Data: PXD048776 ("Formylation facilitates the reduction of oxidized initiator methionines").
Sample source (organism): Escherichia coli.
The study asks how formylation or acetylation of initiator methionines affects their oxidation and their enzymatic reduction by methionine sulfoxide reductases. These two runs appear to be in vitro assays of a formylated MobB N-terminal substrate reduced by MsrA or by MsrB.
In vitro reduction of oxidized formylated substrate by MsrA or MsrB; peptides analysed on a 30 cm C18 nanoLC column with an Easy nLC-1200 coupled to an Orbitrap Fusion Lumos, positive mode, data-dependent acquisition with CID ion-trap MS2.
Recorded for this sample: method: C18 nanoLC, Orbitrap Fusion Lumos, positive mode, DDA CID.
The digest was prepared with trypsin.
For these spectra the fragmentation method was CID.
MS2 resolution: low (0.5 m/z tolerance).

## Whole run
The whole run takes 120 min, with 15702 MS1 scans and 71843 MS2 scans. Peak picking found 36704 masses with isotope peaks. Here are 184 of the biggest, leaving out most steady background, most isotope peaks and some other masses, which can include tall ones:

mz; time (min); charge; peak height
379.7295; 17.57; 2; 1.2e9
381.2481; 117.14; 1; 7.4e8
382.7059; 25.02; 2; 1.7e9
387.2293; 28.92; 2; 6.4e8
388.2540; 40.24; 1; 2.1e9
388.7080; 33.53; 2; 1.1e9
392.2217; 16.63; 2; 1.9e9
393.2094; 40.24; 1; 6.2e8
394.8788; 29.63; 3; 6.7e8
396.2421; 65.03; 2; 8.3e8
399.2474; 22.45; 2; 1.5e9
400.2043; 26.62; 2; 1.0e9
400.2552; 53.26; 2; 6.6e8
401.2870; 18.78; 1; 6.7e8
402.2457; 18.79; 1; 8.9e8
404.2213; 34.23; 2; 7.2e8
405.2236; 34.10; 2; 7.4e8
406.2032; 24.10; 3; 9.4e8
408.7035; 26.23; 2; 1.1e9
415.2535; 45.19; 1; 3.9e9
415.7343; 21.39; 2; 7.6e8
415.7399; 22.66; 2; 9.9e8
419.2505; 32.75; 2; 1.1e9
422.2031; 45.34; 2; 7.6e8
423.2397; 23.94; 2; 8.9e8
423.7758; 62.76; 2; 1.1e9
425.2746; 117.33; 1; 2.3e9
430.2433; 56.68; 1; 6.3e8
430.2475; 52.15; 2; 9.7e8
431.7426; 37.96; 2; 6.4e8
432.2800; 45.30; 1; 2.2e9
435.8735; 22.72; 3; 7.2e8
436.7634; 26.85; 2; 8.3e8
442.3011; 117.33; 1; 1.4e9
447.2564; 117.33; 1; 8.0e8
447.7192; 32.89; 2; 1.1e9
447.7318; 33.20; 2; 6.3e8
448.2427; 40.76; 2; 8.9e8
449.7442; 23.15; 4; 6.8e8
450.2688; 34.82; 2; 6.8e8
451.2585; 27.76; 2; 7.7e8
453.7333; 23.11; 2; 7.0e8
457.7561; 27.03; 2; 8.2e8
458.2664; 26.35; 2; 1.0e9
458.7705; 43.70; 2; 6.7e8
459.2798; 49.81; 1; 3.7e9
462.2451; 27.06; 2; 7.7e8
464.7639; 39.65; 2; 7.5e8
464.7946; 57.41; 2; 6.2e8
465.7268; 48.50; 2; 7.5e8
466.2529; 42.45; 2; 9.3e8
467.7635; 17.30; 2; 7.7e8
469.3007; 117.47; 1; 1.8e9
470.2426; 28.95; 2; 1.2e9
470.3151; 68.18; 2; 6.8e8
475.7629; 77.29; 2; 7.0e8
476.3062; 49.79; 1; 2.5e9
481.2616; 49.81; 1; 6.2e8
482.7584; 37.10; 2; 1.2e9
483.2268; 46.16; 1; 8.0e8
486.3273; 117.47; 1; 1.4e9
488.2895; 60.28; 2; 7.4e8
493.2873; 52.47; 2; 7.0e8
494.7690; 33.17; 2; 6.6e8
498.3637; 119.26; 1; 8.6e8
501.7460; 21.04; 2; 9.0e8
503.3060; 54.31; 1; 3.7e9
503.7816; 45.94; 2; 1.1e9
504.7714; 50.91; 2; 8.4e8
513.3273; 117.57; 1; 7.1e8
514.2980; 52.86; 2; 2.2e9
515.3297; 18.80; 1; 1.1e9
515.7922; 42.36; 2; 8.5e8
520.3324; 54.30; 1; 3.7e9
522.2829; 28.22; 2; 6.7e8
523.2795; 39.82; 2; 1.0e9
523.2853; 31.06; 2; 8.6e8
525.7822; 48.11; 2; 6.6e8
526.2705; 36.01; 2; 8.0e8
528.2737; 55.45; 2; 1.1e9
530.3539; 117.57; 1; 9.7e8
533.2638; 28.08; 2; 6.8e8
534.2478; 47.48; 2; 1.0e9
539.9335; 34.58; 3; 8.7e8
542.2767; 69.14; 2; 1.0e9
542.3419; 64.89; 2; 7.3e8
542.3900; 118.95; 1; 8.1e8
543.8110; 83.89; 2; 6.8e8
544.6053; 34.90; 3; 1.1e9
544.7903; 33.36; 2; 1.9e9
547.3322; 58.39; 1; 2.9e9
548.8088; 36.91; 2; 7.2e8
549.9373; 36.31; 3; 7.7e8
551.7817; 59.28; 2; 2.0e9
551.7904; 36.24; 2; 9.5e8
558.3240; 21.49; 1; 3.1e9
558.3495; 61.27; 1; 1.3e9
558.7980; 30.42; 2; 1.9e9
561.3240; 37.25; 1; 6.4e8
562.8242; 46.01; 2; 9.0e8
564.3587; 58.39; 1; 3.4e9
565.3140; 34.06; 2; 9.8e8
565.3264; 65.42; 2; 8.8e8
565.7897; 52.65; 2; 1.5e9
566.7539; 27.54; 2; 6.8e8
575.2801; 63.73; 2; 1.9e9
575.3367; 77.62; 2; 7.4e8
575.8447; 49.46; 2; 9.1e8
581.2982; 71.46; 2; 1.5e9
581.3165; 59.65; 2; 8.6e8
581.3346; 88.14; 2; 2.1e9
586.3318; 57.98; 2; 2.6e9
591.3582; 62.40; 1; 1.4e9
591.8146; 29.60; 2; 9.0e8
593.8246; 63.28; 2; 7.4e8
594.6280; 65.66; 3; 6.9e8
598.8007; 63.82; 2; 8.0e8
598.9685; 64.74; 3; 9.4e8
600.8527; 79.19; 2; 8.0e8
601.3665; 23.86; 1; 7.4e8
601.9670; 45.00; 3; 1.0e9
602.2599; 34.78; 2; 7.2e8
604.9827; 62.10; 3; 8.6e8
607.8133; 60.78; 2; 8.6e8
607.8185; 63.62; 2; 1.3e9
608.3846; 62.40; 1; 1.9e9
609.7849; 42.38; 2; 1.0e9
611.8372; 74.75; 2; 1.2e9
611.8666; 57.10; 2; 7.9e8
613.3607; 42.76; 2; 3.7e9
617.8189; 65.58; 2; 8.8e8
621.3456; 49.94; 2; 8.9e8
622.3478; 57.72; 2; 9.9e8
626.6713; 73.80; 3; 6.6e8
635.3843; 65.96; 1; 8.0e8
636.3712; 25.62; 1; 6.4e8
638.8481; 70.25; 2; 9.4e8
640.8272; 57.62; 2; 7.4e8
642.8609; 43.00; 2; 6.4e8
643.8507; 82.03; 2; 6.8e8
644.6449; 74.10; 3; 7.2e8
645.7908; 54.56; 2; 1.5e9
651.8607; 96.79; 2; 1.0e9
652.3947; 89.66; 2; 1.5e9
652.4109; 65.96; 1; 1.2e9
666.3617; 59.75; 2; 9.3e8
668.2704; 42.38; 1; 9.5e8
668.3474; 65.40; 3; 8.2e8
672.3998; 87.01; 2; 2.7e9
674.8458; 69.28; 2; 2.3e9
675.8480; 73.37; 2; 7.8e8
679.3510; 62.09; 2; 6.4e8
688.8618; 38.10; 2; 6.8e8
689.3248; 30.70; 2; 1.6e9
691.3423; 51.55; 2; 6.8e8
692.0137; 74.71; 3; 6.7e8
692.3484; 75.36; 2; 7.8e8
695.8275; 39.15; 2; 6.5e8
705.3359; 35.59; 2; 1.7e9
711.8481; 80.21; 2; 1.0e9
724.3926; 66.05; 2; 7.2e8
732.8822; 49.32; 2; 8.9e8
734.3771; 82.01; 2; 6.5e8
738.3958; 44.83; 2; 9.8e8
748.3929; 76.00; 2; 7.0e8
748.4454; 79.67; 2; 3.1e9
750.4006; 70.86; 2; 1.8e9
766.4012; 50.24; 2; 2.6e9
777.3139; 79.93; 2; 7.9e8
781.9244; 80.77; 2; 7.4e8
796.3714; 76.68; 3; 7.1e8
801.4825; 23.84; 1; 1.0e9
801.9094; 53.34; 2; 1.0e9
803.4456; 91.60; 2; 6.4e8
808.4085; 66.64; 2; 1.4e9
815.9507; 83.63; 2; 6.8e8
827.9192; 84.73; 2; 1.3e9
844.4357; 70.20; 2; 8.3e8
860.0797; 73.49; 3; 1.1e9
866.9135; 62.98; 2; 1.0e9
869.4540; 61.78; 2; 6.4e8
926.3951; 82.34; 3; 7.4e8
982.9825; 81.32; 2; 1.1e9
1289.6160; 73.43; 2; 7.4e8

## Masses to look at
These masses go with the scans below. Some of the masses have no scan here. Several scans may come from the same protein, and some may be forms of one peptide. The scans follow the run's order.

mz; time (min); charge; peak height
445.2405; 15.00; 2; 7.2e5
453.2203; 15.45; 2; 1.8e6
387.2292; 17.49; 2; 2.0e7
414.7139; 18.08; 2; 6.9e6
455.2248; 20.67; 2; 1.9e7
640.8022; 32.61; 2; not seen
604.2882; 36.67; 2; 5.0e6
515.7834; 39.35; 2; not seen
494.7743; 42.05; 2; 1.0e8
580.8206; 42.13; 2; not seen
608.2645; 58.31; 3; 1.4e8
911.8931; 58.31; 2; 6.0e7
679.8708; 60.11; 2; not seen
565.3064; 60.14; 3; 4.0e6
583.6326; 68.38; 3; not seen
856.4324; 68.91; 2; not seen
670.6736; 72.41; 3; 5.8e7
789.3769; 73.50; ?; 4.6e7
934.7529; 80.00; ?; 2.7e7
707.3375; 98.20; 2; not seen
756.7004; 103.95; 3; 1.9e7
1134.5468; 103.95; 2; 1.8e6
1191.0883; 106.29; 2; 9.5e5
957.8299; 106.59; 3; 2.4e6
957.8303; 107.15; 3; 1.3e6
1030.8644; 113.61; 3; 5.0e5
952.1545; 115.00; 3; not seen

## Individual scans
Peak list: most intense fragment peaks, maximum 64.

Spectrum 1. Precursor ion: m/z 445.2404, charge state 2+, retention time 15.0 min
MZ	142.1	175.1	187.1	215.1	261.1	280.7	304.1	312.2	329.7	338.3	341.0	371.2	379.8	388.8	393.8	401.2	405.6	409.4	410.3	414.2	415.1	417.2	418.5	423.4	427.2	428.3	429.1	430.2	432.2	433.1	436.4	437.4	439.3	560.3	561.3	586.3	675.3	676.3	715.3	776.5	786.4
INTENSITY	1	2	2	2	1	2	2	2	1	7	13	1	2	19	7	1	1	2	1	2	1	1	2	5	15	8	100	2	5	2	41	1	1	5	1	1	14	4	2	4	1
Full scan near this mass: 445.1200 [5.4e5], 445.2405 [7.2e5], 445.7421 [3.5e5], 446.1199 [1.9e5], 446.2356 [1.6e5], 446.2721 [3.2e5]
Best hit: ITDKQER
Estimated confidence: firm, 99%
Other candidates: none found
Peak assignments: 175.1 [y1]; 215.1 [b2]; 280.7 [y4^2]; 338.3 [y5^2]; 379.8 [y6-18^2]; 388.8 [y6^2]; 432.2 [y3]; 433.1 [y3 iso1]; 436.4 [precursor-18^2]; 560.3 [y4]; 561.3 [y4 iso1]; 675.3 [y5]; 676.3 [y5 iso1]; 776.5 [y6]

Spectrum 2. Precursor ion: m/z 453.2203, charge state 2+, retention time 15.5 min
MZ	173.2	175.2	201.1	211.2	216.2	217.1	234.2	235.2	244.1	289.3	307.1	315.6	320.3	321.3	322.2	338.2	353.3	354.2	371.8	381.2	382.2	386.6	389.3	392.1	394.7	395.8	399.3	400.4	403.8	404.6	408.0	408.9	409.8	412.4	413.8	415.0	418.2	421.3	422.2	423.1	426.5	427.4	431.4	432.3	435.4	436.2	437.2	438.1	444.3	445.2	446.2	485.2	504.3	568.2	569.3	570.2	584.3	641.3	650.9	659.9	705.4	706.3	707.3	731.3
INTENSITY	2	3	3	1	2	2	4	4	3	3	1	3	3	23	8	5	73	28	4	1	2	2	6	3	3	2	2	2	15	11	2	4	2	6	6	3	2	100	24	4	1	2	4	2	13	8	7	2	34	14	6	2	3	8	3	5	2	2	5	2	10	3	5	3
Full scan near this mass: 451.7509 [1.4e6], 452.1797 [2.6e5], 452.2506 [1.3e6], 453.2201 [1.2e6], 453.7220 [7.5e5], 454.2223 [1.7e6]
Best hit: VTHM[+15.9949]VM[+15.9949]R
Estimated confidence: firm, 99%
Other candidates: none found
Peak assignments: 175.2 [y1]; 201.1 [b2]; 320.3 [b3-18]; 322.2 [y2]; 338.2 [b3]; 353.3 [y5^2]; 403.8 [y6^2]; 421.3 [y3]; 422.2 [y3 iso1]; 444.3 [precursor-18^2]; 485.2 [b4]; 568.2 [y4]; 569.3 [y4 iso1]; 584.3 [b5]; 705.4 [y5]; 706.3 [y5 iso1]; 731.3 [b6]

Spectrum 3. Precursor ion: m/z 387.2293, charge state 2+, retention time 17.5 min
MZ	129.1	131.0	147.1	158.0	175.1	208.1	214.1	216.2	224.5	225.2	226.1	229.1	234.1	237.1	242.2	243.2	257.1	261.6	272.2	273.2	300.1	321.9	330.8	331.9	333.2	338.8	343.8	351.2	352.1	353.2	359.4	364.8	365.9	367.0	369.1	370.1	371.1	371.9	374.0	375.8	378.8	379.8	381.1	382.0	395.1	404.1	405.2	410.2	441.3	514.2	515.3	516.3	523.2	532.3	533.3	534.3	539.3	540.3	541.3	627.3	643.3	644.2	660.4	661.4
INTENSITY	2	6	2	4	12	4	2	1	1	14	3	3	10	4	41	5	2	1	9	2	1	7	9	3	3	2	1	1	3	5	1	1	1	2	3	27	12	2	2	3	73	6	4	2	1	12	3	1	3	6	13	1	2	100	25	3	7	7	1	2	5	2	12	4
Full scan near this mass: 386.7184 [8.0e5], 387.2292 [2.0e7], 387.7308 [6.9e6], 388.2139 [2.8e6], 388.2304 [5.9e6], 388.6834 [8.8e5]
Best hit: LQQAVSK
Estimated confidence: firm, 99%
Other candidates: none found
Peak assignments: 129.1 [y1-18]; 214.1 [a2]; 225.2 [b2-17]; 234.1 [y2]; 242.2 [b2]; 330.8 [y6^2]; 333.2 [y3]; 352.1 [b3-18]; 353.2 [b3-17]; 370.1 [b3]; 404.1 [y4]; 405.2 [y4 iso1]; 441.3 [b4]; 514.2 [y5-18]; 515.3 [y5-17]; 516.3 [y5-17 iso1]; 532.3 [y5]; 533.3 [y5 iso1]; 540.3 [b5]; 541.3 [b5 iso1]; 627.3 [b6]; 643.3 [y6-17]; 644.2 [y6-17 iso1]; 660.4 [y6]; 661.4 [y6 iso1]

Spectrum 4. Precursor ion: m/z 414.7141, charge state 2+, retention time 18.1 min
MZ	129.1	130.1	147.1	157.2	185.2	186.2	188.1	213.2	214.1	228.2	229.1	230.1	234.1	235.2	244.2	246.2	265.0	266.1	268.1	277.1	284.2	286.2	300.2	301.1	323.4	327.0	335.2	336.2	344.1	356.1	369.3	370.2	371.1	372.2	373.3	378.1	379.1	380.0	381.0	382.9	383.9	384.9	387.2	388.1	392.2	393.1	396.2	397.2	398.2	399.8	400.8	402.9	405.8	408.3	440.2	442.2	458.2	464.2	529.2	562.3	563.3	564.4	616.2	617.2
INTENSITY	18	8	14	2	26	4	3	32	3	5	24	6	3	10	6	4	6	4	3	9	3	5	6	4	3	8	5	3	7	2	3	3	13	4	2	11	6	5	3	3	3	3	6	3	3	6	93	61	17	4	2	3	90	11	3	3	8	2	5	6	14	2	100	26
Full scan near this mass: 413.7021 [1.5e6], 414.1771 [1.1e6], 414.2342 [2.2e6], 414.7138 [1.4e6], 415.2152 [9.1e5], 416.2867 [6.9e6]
Best hit: LVSSAGTGH
Estimated confidence: good, 95%
Other candidates: none found
Peak assignments: 185.2 [a2]; 213.2 [b2 or y2]; 300.2 [b3]; 369.3 [b4-18]; 371.1 [y4]; 372.2 [y4 iso1]; 387.2 [b4]; 405.8 [precursor-18^2]; 440.2 [b5-18]; 442.2 [y5]; 458.2 [b5]; 529.2 [y6]; 616.2 [y7]; 617.2 [y7 iso1]

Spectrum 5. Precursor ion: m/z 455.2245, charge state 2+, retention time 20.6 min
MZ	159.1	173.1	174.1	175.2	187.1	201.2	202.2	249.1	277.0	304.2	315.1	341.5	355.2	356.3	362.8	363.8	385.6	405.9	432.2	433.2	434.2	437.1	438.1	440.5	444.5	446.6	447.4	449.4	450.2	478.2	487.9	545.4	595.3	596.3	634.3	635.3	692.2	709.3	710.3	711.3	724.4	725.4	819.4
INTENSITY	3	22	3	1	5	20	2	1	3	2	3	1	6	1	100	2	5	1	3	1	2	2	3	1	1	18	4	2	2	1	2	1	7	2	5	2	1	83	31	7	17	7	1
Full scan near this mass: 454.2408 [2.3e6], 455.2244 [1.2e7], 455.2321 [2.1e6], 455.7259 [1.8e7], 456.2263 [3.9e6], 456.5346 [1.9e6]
Best hit: TVNYQER
Estimated confidence: firm, 99%
Other candidates: none found
Peak assignments: 173.1 [a2]; 201.2 [b2]; 304.2 [y2]; 315.1 [b3]; 355.2 [y5^2]; 432.2 [y3]; 433.2 [y3 iso1]; 595.3 [y4]; 596.3 [y4 iso1]; 709.3 [y5]; 710.3 [y5 iso1]

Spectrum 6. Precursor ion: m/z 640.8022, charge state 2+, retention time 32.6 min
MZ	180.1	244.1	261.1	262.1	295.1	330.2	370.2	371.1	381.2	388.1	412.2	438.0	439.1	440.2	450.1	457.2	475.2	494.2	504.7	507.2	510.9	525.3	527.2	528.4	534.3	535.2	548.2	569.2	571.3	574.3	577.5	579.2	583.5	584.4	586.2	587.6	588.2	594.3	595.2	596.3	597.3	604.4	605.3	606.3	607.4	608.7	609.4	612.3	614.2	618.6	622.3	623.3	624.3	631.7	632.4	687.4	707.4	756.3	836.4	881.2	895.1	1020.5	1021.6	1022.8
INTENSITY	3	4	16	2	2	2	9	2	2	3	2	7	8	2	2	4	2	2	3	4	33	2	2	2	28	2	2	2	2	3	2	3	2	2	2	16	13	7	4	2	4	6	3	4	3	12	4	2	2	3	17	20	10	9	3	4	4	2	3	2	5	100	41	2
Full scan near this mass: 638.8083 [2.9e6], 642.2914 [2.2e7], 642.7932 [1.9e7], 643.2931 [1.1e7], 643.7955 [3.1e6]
Best hit: LM[+15.9949]PSELSGGM[+15.9949]AR
Estimated confidence: firm, 99%
Other candidates: none found
Peak assignments: 261.1 [b2]; 330.2 [a3]; 450.1 [y4]; 507.2 [y5]; 510.9 [y10^2]; 574.3 [b5]; 584.4 [y11^2]; 594.3 [y6]; 595.2 [y6 iso1]; 631.7 [precursor-18^2]; 687.4 [b6]; 707.4 [y7]; 836.4 [y8]; 1020.5 [y10]; 1021.6 [y10 iso1]

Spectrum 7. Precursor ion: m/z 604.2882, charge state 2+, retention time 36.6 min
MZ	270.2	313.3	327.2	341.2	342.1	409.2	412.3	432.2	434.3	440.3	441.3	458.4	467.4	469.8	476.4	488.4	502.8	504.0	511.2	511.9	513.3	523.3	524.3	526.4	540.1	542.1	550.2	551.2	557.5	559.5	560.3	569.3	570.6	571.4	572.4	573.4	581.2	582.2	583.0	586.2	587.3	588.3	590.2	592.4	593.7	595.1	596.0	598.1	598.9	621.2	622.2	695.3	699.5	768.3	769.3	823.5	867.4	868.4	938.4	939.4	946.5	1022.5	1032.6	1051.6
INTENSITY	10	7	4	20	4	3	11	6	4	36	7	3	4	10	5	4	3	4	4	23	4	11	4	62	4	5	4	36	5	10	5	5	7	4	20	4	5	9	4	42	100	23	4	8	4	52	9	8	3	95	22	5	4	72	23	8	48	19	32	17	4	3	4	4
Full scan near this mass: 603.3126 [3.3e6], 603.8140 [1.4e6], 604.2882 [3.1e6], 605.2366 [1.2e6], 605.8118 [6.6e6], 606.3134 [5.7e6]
Best hit: GVLAVM[+15.9949]PDM[+15.9949]DK
Estimated confidence: firm, 99%
Other candidates: none found
Peak assignments: 270.2 [b3]; 313.3 [a4]; 341.2 [b4]; 409.2 [y3]; 412.3 [a5]; 434.3 [y7^2]; 440.3 [b5]; 441.3 [b5 iso1]; 469.8 [y8^2]; 526.4 [y9^2]; 569.3 [b6-18]; 587.3 [b6]; 588.3 [b6 iso1]; 595.1 [precursor-18^2]; 621.2 [y5]; 622.2 [y5 iso1]; 768.3 [y6]; 769.3 [y6 iso1]; 867.4 [y7]; 868.4 [y7 iso1]; 938.4 [y8]; 939.4 [y8 iso1]; 946.5 [b9]; 1051.6 [y9]

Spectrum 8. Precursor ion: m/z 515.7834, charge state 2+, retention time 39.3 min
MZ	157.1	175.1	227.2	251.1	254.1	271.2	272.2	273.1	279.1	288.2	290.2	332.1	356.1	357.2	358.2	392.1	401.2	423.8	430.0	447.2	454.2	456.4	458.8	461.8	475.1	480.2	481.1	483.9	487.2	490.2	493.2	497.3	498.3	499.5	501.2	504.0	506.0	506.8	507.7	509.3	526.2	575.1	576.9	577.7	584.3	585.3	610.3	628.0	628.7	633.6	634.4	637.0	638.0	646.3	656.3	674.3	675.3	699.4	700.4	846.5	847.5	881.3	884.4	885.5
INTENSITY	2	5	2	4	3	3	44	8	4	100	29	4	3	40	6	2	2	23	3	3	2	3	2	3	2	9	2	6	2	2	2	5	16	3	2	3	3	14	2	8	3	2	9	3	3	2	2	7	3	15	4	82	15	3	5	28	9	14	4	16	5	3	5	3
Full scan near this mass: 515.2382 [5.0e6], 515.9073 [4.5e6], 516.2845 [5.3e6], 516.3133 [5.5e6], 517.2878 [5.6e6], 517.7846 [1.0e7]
Best hit: ALM[+15.9949]DAGVPIK
Estimated confidence: firm, 99%
Other candidates: none found
Peak assignments: 157.1 [a2]; 332.1 [b3]; 357.2 [y3]; 358.2 [y3 iso1]; 423.8 [y8^2]; 447.2 [b4]; 456.4 [y4]; 480.2 [y9^2]; 490.2 [a5]; 506.8 [precursor-18^2]; 575.1 [b6]; 584.3 [y6]; 656.3 [b7-18]; 674.3 [b7]; 675.3 [b7 iso1]; 699.4 [y7]; 700.4 [y7 iso1]; 846.5 [y8]; 847.5 [y8 iso1]; 884.4 [b9]; 885.5 [b9 iso1]

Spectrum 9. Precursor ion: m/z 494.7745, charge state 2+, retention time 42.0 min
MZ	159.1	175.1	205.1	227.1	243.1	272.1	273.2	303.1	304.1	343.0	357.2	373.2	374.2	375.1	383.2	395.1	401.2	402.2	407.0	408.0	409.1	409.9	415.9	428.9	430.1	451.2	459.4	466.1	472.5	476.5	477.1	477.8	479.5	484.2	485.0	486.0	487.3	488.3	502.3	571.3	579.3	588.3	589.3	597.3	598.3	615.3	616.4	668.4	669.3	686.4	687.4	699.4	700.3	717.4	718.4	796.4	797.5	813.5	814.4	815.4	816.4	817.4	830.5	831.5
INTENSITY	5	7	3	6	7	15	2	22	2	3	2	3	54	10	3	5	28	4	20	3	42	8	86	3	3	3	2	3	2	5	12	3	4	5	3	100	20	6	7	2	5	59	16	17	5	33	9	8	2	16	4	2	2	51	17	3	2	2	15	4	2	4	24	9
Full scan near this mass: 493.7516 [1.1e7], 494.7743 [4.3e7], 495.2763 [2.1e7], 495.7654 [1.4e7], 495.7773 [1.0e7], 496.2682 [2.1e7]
Best hit: SSPTEALRK
Estimated confidence: tentative, 60%
Other candidates: SPSTEALRK, speculative, 15%
These differ by one swap of neighbours.
Peak assignments (top candidate): 175.1 [b2]; 272.1 [b3]; 303.1 [y2]; 373.2 [b4]; 415.9 [y3]; 484.2 [b5-18]; 486.0 [precursor-18^2]; 502.3 [b5]; 668.4 [b7-18]; 669.3 [b7-18 iso1]; 686.4 [b7]; 687.4 [b7 iso1]; 699.4 [y6-18]; 700.3 [y6-17]; 717.4 [y6]; 718.4 [y6 iso1]; 796.4 [y7-18]; 814.4 [y7]; 815.4 [y7 iso1]

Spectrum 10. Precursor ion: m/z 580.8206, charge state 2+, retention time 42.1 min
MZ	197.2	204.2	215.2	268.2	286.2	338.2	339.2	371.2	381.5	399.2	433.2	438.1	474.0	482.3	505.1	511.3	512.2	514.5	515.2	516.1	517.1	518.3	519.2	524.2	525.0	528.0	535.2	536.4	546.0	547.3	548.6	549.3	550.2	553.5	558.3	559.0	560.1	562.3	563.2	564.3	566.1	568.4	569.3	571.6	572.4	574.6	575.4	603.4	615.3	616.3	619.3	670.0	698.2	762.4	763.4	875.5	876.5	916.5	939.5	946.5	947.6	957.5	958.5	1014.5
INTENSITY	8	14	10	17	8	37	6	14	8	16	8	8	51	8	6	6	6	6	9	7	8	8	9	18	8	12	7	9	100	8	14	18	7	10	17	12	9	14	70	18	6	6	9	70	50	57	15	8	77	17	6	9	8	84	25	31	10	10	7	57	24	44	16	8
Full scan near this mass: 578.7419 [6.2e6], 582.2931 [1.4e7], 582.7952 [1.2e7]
Best hit: ITAIM[+15.9949]GPSGIGK
Estimated confidence: firm, 99%
Other candidates: none found
Peak assignments: 197.2 [b2-18]; 204.2 [y2]; 215.2 [b2]; 268.2 [b3-18]; 286.2 [b3]; 371.2 [a4]; 399.2 [b4]; 438.1 [y9^2]; 474.0 [y10^2]; 518.3 [a5]; 524.2 [y11^2]; 558.3 [y6]; 571.6 [precursor-18^2]; 603.4 [b6]; 615.3 [y7]; 616.3 [y7 iso1]; 762.4 [y8]; 763.4 [y8 iso1]; 875.5 [y9]; 876.5 [y9 iso1]; 939.5 [b10-18]; 946.5 [y10]; 947.6 [y10 iso1]; 957.5 [b10]; 958.5 [b10 iso1]; 1014.5 [b11]

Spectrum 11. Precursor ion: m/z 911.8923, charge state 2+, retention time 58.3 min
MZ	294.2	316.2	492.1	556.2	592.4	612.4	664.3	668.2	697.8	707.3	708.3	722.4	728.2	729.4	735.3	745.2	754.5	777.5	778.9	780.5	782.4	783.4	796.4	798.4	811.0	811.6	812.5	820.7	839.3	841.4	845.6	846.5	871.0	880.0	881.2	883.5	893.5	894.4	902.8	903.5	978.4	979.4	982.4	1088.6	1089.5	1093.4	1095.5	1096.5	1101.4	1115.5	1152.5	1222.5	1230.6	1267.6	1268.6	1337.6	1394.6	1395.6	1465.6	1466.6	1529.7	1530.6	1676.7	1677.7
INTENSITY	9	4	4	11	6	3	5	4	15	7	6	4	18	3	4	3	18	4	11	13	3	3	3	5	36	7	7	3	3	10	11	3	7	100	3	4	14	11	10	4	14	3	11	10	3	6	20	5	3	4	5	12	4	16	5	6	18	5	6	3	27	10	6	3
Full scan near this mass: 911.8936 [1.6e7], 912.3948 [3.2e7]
Best hit: SDILGDEDHLGDM[+15.9949]DFK
Estimated confidence: firm, 99%
Other candidates: none found
Peak assignments: 294.2 [y2]; 316.2 [b3]; 556.2 [y4]; 697.8 [y12^2]; 728.2 [y6]; 729.4 [y6 iso1]; 754.5 [y13^2]; 811.0 [y14^2]; 841.4 [y7]; 902.8 [precursor-18^2]; 978.4 [y8]; 979.4 [y8 iso1]; 982.4 [b9]; 1093.4 [y9]; 1095.5 [b10]; 1096.5 [b10 iso1]; 1152.5 [b11]; 1222.5 [y10]; 1267.6 [b12]; 1268.6 [b12 iso1]; 1337.6 [y11]; 1394.6 [y12]; 1395.6 [y12 iso1]; 1529.7 [b14]; 1530.6 [b14 iso1]; 1676.7 [b15]; 1677.7 [b15 iso1]

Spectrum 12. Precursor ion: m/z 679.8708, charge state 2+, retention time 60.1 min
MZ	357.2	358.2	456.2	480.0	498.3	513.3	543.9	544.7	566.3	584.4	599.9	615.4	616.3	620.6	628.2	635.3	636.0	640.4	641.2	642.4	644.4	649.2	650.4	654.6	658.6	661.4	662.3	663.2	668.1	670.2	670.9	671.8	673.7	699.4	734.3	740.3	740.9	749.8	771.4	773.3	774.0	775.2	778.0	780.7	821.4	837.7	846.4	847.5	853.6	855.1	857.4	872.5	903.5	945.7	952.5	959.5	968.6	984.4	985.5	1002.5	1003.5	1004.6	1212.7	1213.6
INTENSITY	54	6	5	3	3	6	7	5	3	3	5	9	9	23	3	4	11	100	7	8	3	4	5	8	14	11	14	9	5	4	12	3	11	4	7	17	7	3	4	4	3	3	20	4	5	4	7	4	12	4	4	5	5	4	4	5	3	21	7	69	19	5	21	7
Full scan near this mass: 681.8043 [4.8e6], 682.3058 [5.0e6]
Against scan 8, the neutral mass is about 328.17 Da heavier. The peaks in common include scan 8's y3, y4, y6 and y7. Moved by the same mass: scan 8's b6 to 903.5 (b10 here), b7 to 1002.5 (b11 here), b9 to 1212.7 (b13 here).
Best hit: GASLALM[+15.9949]DAGVPIK
Estimated confidence: firm, 99%
Other candidates: none found
Peak assignments: 357.2 [y3]; 358.2 [y3 iso1]; 456.2 [y4]; 584.4 [y6]; 642.4 [b7-18]; 670.9 [precursor-18^2]; 699.4 [y7]; 903.5 [b10]; 959.5 [y9]; 984.4 [b11-18]; 985.5 [b11-18 iso1]; 1002.5 [b11]; 1003.5 [b11 iso1]; 1212.7 [b13]

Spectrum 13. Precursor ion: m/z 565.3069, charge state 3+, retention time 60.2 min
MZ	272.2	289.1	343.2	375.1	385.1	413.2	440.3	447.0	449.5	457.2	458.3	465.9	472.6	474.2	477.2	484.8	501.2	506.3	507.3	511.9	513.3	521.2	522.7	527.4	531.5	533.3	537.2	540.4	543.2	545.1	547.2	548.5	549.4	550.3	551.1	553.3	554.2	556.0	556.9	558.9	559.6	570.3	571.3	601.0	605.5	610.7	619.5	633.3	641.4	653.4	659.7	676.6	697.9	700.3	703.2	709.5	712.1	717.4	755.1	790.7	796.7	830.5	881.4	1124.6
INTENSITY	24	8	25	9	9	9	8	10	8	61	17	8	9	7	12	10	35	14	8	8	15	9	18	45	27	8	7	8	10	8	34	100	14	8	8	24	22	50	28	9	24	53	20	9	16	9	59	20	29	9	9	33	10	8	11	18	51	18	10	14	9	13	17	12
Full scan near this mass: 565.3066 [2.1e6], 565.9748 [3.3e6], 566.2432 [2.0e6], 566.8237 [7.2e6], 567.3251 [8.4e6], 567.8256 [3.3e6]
Best hit: LHILGVM[+31.9898]EQAINAPR
Estimated confidence: good, 90%
Other candidates: none found
Peak assignments: 272.2 [y2]; 343.2 [y3]; 385.1 [y7^2]; 457.2 [y4]; 458.3 [y4 iso1]; 477.2 [b4]; 506.3 [a5]; 527.4 [b9^2]; 531.5 [y9^2]; 553.3 [y5-17]; 570.3 [y5]; 571.3 [y5 iso1]; 619.5 [b11^2]; 633.3 [b6]; 641.4 [y6]; 676.6 [b12^2]; 712.1 [b13^2]; 1124.6 [b10]

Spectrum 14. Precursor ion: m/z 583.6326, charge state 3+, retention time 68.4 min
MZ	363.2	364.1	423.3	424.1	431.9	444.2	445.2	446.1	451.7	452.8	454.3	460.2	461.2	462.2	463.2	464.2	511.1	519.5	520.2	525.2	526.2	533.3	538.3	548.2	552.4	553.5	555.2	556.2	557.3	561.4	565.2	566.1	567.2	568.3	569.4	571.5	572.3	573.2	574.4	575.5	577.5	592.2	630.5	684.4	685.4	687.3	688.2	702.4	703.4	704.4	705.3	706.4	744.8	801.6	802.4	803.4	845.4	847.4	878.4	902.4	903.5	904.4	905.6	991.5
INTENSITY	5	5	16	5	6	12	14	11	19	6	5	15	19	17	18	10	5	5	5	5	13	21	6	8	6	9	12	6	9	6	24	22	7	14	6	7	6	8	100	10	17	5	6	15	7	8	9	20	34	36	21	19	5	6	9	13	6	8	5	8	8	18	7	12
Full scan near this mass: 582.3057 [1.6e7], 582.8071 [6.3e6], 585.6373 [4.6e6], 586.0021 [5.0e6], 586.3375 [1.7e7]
Best hit: FPQIVVYGPQETQDK
Estimated confidence: good, 90%
Other candidates: none found
Peak assignments: 423.3 [y7^2]; 451.7 [y8^2]; 533.3 [y9^2]; 565.2 [b10^2]; 568.3 [b5-17]; 569.4 [b5-17 iso1]; 684.4 [b6]; 685.4 [b6 iso1]; 801.6 [y14^2]; 845.4 [y7]; 847.4 [b7]; 902.4 [y8]; 904.4 [b8]; 905.6 [b8 iso1]

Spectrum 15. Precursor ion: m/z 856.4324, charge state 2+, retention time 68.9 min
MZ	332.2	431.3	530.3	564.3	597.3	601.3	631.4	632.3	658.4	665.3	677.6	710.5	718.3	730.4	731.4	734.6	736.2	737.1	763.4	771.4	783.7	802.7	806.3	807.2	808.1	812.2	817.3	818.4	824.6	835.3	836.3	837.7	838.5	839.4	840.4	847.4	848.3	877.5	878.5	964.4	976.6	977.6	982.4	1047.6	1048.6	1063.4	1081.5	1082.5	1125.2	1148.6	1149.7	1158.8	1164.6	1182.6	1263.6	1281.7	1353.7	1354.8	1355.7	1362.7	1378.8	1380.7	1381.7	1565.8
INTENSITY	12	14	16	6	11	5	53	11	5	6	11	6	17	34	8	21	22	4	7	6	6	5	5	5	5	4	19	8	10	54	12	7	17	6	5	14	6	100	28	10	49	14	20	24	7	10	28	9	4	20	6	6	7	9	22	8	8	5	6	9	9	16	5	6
Best hit: VSM[+15.9949]DDTAVFVTVVGQK
Estimated confidence: firm, 99%
Other candidates: none found
Peak assignments: 332.2 [y3]; 431.3 [y4]; 530.3 [y5]; 564.3 [b5]; 631.4 [y6]; 632.3 [y6 iso1]; 665.3 [b6]; 718.3 [b7-18]; 730.4 [y7]; 731.4 [y7 iso1]; 736.2 [b7]; 737.1 [b7 iso1]; 763.4 [y14^2]; 817.3 [b8-18]; 835.3 [b8]; 836.3 [b8 iso1]; 847.4 [precursor-18^2]; 877.5 [y8]; 878.5 [y8 iso1]; 964.4 [b9-18]; 976.6 [y9]; 977.6 [y9 iso1]; 982.4 [b9]; 1047.6 [y10]; 1048.6 [y10 iso1]; 1063.4 [b10-18]; 1081.5 [b10]; 1082.5 [b10 iso1]; 1148.6 [y11]; 1149.7 [y11 iso1]; 1164.6 [b11-18]; 1182.6 [b11]; 1263.6 [y12 or b12-18]; 1281.7 [b12]; 1362.7 [b13-18]; 1378.8 [y13]; 1380.7 [b13]; 1381.7 [b13 iso1]; 1565.8 [b15]

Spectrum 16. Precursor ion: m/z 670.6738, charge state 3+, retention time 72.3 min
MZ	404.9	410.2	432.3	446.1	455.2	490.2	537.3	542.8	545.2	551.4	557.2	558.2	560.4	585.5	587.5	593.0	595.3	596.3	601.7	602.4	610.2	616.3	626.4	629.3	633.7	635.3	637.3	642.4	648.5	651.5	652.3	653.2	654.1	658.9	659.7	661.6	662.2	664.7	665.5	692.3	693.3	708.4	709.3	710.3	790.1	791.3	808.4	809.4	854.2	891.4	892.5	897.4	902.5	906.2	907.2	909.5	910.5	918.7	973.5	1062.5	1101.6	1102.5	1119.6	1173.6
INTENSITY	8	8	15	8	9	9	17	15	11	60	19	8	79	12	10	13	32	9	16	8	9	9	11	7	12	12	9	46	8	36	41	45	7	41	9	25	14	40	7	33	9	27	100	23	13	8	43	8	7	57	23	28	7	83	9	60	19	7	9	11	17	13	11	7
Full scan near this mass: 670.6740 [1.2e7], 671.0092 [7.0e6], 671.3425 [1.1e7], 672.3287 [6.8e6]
Relative to scan 5, the neutral mass is about 1100.57 Da heavier. Recurring here: scan 5's y3, y4 and y5.
Best hit: AKPGQDFFPLTVNYQER
Estimated confidence: firm, 99%
Other candidates: none found
Peak assignments: 404.9 [y6^2]; 432.3 [y3]; 455.2 [y7^2]; 551.4 [b10^2]; 560.4 [y9^2]; 593.0 [b11-18^2]; 595.3 [y4]; 596.3 [y4 iso1]; 633.7 [y10^2]; 642.4 [b12-18^2]; 651.5 [b12^2]; 664.7 [precursor-18^3]; 692.3 [y5-17]; 693.3 [y5-17 iso1]; 708.4 [b13^2]; 709.3 [y5]; 710.3 [y5 iso1]; 790.1 [b14^2]; 808.4 [y6]; 809.4 [y6 iso1]; 854.2 [b15^2]; 891.4 [b8]; 892.5 [b8 iso1]; 906.2 [y15^2]; 909.5 [y7]; 910.5 [y7 iso1]; 918.7 [b16^2]; 1101.6 [b10]; 1102.5 [b10 iso1]; 1119.6 [y9]

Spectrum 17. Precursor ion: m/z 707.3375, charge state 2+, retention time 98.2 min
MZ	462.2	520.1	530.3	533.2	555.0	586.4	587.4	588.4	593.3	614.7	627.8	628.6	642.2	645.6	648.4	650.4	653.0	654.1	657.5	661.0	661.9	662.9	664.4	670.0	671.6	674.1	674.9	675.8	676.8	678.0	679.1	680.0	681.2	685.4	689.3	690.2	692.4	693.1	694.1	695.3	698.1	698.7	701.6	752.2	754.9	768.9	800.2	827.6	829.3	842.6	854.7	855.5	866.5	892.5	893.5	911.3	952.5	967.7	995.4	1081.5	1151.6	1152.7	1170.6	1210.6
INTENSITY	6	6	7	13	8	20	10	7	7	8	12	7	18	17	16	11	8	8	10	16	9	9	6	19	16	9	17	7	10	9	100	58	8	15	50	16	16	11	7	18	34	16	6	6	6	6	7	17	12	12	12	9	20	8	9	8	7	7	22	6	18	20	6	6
Best hit: ASFIEWFAEEGK
Estimated confidence: firm, 99%
Other candidates: none found
Peak assignments: 462.2 [y4]; 520.1 [a5]; 530.3 [b5-18]; 533.2 [y5]; 698.1 [precursor-18^2]; 866.5 [y7]; 952.5 [b8]; 995.4 [y8]; 1081.5 [b9]; 1210.6 [b10]

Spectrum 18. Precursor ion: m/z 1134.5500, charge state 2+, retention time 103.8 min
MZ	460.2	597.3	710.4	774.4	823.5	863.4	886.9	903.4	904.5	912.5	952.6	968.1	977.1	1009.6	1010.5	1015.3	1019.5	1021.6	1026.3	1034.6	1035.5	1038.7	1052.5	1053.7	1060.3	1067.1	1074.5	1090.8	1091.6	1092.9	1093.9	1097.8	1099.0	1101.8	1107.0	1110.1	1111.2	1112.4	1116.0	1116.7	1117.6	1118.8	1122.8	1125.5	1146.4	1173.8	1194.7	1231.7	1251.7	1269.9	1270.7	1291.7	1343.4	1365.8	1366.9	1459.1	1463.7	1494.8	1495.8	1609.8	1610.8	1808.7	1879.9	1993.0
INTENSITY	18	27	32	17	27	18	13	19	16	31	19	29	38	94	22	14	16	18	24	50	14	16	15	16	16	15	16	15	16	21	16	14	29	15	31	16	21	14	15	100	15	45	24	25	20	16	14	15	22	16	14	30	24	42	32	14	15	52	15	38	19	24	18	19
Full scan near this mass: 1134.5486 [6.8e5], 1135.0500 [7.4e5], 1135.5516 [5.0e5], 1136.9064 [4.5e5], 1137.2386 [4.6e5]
Best hit: AEDETLDENELGEILHAIEK
Estimated confidence: firm, 99%
Other candidates: none found
Peak assignments: 460.2 [y4]; 597.3 [y5]; 710.4 [y6]; 774.4 [b7]; 823.5 [y7]; 903.4 [b8]; 912.5 [y16^2]; 952.6 [y8]; 968.1 [y17-18^2]; 977.1 [y17^2]; 1009.6 [y9]; 1010.5 [y9 iso1]; 1034.6 [y18^2]; 1099.0 [y19^2]; 1122.8 [y10]; 1125.5 [precursor-18^2]; 1146.4 [b10]; 1251.7 [y11]; 1365.8 [y12]; 1366.9 [y12 iso1]; 1494.8 [y13]; 1495.8 [y13 iso1]; 1609.8 [y14]; 1610.8 [y14 iso1]; 1808.7 [b16]; 1879.9 [b17]; 1993.0 [b18]

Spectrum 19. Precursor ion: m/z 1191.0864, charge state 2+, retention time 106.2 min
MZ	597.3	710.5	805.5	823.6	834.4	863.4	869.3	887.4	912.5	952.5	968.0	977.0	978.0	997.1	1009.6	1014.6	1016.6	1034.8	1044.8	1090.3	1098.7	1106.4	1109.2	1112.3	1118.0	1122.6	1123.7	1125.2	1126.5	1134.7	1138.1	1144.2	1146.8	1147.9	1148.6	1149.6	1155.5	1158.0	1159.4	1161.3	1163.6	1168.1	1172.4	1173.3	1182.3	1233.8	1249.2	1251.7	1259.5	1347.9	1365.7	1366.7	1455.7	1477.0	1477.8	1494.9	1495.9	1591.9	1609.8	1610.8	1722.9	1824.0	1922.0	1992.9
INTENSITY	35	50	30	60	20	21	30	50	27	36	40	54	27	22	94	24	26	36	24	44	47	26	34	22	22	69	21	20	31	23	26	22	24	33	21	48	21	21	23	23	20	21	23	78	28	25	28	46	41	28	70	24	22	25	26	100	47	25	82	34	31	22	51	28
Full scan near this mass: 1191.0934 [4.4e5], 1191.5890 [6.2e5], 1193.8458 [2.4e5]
Relative to scan 18, this peptide measures about 113.07 Da heavier. Shared peaks include that scan's y10, y11, y12, y13, y14, y16^2, y17^2 and y18^2. Moved by the same mass: scan 18's b7 to 887.4 (b8 here), b8 to 1016.6 (b9 here), b10 to 1259.5 (b11 here), b16 to 1922.0 (b17 here), b17 to 1992.9 (b18 here).
Best hit: LAEDETLDENELGEILHAIEK
Estimated confidence: firm, 99%
Other candidates: none found
Peak assignments: 597.3 [y5]; 710.5 [y6]; 805.5 [y7-18 or y14^2]; 823.6 [y7]; 887.4 [b8]; 912.5 [y16^2]; 952.5 [y8]; 977.0 [y17^2]; 997.1 [b18^2]; 1009.6 [y9]; 1016.6 [b9]; 1034.8 [y18^2]; 1118.0 [b20^2]; 1122.6 [y10]; 1123.7 [y10 iso1]; 1134.7 [y20^2]; 1182.3 [precursor-18^2]; 1233.8 [y11-18]; 1251.7 [y11]; 1259.5 [b11]; 1365.7 [y12]; 1366.7 [y12 iso1]; 1477.8 [y13-17]; 1494.9 [y13]; 1495.9 [y13 iso1]; 1591.9 [y14-18]; 1609.8 [y14]; 1610.8 [y14 iso1]; 1722.9 [y15]; 1824.0 [y16]; 1922.0 [b17]; 1992.9 [b18]

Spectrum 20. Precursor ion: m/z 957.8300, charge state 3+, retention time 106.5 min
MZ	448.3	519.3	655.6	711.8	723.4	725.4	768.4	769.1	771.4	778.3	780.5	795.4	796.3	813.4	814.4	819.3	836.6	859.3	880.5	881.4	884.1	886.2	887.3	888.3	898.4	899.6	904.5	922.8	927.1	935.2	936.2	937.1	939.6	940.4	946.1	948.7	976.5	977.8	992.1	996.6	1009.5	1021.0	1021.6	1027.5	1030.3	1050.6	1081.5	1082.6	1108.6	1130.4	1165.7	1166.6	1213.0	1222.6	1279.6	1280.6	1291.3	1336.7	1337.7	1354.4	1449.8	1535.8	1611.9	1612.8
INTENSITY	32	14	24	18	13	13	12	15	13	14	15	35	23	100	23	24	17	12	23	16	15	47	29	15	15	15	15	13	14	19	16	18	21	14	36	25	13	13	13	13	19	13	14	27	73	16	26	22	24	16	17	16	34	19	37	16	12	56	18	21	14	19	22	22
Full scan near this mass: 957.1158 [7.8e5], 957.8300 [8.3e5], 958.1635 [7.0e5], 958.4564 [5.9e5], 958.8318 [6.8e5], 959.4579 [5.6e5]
Best hit: QAQGDISIPQSALIIGGGDVAM[+15.9949]DVASTLK
Estimated confidence: good, 90%
Other candidates: none found
Peak assignments: 448.3 [y4]; 519.3 [y5]; 711.8 [b14^2]; 725.4 [y15^2]; 768.4 [b15^2]; 795.4 [b8-18]; 796.3 [b8-18 iso1]; 813.4 [b8]; 814.4 [b8 iso1]; 880.5 [y8]; 881.4 [y8 iso1]; 996.6 [b21^2]; 1030.3 [y21^2]; 1050.6 [y10]; 1130.4 [y23^2]; 1165.7 [y11]; 1166.6 [y11 iso1]; 1213.0 [b25^2]; 1222.6 [y12]; 1279.6 [y13]; 1280.6 [y13 iso1]; 1336.7 [y27^2 or y14]; 1449.8 [y15]; 1535.8 [b15]

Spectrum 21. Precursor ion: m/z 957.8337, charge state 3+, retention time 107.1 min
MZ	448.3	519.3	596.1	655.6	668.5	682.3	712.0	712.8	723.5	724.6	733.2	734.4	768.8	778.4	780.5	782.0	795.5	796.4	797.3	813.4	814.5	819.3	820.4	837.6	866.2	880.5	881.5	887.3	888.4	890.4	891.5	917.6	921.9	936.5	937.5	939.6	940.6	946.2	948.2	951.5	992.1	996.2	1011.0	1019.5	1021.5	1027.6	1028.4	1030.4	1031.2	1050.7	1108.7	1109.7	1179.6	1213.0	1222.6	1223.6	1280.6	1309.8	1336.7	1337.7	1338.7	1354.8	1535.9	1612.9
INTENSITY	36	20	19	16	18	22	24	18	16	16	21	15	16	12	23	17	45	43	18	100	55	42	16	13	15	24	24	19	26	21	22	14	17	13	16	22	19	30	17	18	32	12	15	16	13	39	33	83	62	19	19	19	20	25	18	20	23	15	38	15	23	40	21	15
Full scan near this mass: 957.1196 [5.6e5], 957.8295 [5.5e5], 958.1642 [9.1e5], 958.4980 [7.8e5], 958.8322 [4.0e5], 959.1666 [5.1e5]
The same precursor as scan 20. Recurring here: scan 20's b15^2, b25^2, y4, y5, y8, y10, y12 and y21^2.
Best hit: QAQGDISIPQSALIIGGGDVAM[+15.9949]DVASTLK
Estimated confidence: good, 90%
Other candidates: none found
Peak assignments: 448.3 [y4]; 519.3 [y5]; 682.3 [b7-18]; 712.0 [b14^2]; 768.8 [b15^2]; 782.0 [y16^2]; 795.5 [b8-18]; 813.4 [b8]; 814.5 [b8 iso1]; 880.5 [y8]; 917.6 [y19^2]; 951.5 [y9]; 1030.4 [y21^2]; 1050.7 [y10]; 1179.6 [b12-17]; 1213.0 [b25^2]; 1222.6 [y12]; 1309.8 [b13]; 1336.7 [y14 or y27^2]; 1535.9 [b15]

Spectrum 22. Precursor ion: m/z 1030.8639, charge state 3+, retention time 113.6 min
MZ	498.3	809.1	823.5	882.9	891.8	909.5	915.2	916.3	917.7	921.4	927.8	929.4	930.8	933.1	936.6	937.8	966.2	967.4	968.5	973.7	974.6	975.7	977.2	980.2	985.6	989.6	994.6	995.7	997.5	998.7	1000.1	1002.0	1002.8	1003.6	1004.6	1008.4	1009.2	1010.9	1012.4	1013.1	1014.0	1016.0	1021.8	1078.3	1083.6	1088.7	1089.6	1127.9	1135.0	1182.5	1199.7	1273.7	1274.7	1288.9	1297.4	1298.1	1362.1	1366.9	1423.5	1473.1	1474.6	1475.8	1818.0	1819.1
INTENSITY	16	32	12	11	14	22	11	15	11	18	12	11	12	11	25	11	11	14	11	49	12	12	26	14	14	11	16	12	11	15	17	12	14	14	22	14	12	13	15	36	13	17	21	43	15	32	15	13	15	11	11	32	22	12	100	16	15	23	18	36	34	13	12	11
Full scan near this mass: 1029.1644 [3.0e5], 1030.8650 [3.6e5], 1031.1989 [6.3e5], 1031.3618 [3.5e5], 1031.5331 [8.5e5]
Best hit: AIALEPDLIM[+15.9949]FDEPFVGQDPITM[+15.9949]GVLVK
Estimated confidence: good, 90%
Other candidates: none found
Peak assignments: 498.3 [b5]; 809.1 [y15^2]; 823.5 [b8]; 909.5 [b16^2]; 936.6 [b9]; 937.8 [b9 iso1]; 973.7 [y9]; 974.6 [y9 iso1]; 1002.0 [b18^2]; 1004.6 [y18^2]; 1078.3 [y19^2]; 1083.6 [b10]; 1088.7 [y10]; 1089.6 [y10 iso1]; 1135.0 [y20^2]; 1199.7 [y11-17]; 1273.7 [y12]; 1274.7 [y12 iso1]; 1297.4 [y23^2]; 1362.1 [y24^2]; 1366.9 [b25^2]; 1423.5 [b26^2]; 1473.1 [b27^2]; 1474.6 [b13]; 1818.0 [b16]; 1819.1 [b16 iso1]

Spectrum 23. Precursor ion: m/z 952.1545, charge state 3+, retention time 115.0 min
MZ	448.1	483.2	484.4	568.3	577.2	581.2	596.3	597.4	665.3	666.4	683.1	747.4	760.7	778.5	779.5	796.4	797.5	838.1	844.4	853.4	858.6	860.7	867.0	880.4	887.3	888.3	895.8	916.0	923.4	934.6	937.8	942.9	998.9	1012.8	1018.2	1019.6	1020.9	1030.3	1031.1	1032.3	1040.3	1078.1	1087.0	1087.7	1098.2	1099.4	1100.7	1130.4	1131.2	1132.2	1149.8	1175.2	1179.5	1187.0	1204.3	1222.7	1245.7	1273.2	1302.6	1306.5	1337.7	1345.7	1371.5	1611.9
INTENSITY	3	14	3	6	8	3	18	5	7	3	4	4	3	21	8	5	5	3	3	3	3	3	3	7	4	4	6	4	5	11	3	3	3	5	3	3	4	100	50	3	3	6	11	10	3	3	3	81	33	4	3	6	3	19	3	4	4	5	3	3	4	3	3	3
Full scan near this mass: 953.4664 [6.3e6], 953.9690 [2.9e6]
Against scan 20, this peptide measures about 17.03 Da lighter. The peaks in common include that scan's y4, y8, y12, y21^2 and y23^2. Moved by the same mass: that scan's b8 to 796.4.
Best hit: [-17.0265]-QAQGDISIPQSALIIGGGDVAM[+15.9949]DVASTLK
Estimated confidence: good, 90%
Other candidates: none found
Peak assignments: 448.1 [y4]; 483.2 [b5]; 596.3 [b6]; 597.4 [b6 iso1]; 665.3 [b7-18]; 666.4 [b7-18 iso1]; 778.5 [b8-18]; 779.5 [b8-18 iso1]; 796.4 [b8]; 880.4 [y8]; 934.6 [y9-17]; 1030.3 [y21^2]; 1087.0 [y22^2]; 1130.4 [y23^2]; 1179.5 [b12]; 1187.0 [y24^2]; 1222.7 [y12]

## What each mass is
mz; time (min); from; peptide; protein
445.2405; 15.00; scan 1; ITDKQER; pnp
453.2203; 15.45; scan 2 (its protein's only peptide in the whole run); VTHM[+15.9949]VM[+15.9949]R; gltP (rests on one peptide)
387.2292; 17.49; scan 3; LQQAVSK; gabD
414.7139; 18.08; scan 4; LVSSAGTGH; rpmG
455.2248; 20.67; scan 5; TVNYQER; pnp
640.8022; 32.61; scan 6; LM[+15.9949]PSELSGGM[+15.9949]AR; mlaF
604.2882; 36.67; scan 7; GVLAVM[+15.9949]PDM[+15.9949]DK; pnp
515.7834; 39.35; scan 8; ALM[+15.9949]DAGVPIK; pnp
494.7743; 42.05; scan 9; SSPTEALRK (uncertain); -
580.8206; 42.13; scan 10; ITAIM[+15.9949]GPSGIGK; mlaF
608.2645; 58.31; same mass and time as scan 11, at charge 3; SDILGDEDHLGDM[+15.9949]DFK; pnp
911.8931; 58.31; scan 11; SDILGDEDHLGDM[+15.9949]DFK; pnp
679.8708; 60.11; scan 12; GASLALM[+15.9949]DAGVPIK; pnp
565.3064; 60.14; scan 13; LHILGVM[+31.9898]EQAINAPR; pnp
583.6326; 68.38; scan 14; FPQIVVYGPQETQDK; gloB
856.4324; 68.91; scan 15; VSM[+15.9949]DDTAVFVTVVGQK; pnp
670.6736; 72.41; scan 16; AKPGQDFFPLTVNYQER; pnp
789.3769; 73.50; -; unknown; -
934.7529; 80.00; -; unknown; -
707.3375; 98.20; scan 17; ASFIEWFAEEGK; gabD
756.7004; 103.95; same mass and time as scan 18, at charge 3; AEDETLDENELGEILHAIEK; pnp
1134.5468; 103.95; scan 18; AEDETLDENELGEILHAIEK; pnp
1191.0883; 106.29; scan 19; LAEDETLDENELGEILHAIEK; pnp
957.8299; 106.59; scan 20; QAQGDISIPQSALIIGGGDVAM[+15.9949]DVASTLK; preT
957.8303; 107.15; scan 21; QAQGDISIPQSALIIGGGDVAM[+15.9949]DVASTLK; preT
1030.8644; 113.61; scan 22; AIALEPDLIM[+15.9949]FDEPFVGQDPITM[+15.9949]GVLVK; mlaF
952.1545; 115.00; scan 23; [-17.0265]-QAQGDISIPQSALIIGGGDVAM[+15.9949]DVASTLK; preT

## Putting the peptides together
- Scans 1, 5, 7, 8, 11, 12, 13, 15, 16, 18 and 19: 11 peptides of Polyribonucleotide nucleotidyltransferase (pnp, Q8X9M3). These scans cover residues 33-48, 50-66, 260-266, 282-302, 410-420, 445-458, 479-494 and 531-545 of its 711 residues.
- Scans 3 and 17: 2 peptides of Succinate-semialdehyde dehydrogenase [NADP(+)] GabD (gabD, P25526). These scans cover residues 113-124 and 309-315 of its 482 residues.
- Scans 6, 10 and 22: 3 peptides of Intermembrane phospholipid transport system ATP-binding protein MlaF (mlaF, P63388). These scans cover residues 36-47, 140-151 and 158-185 of its 269 residues.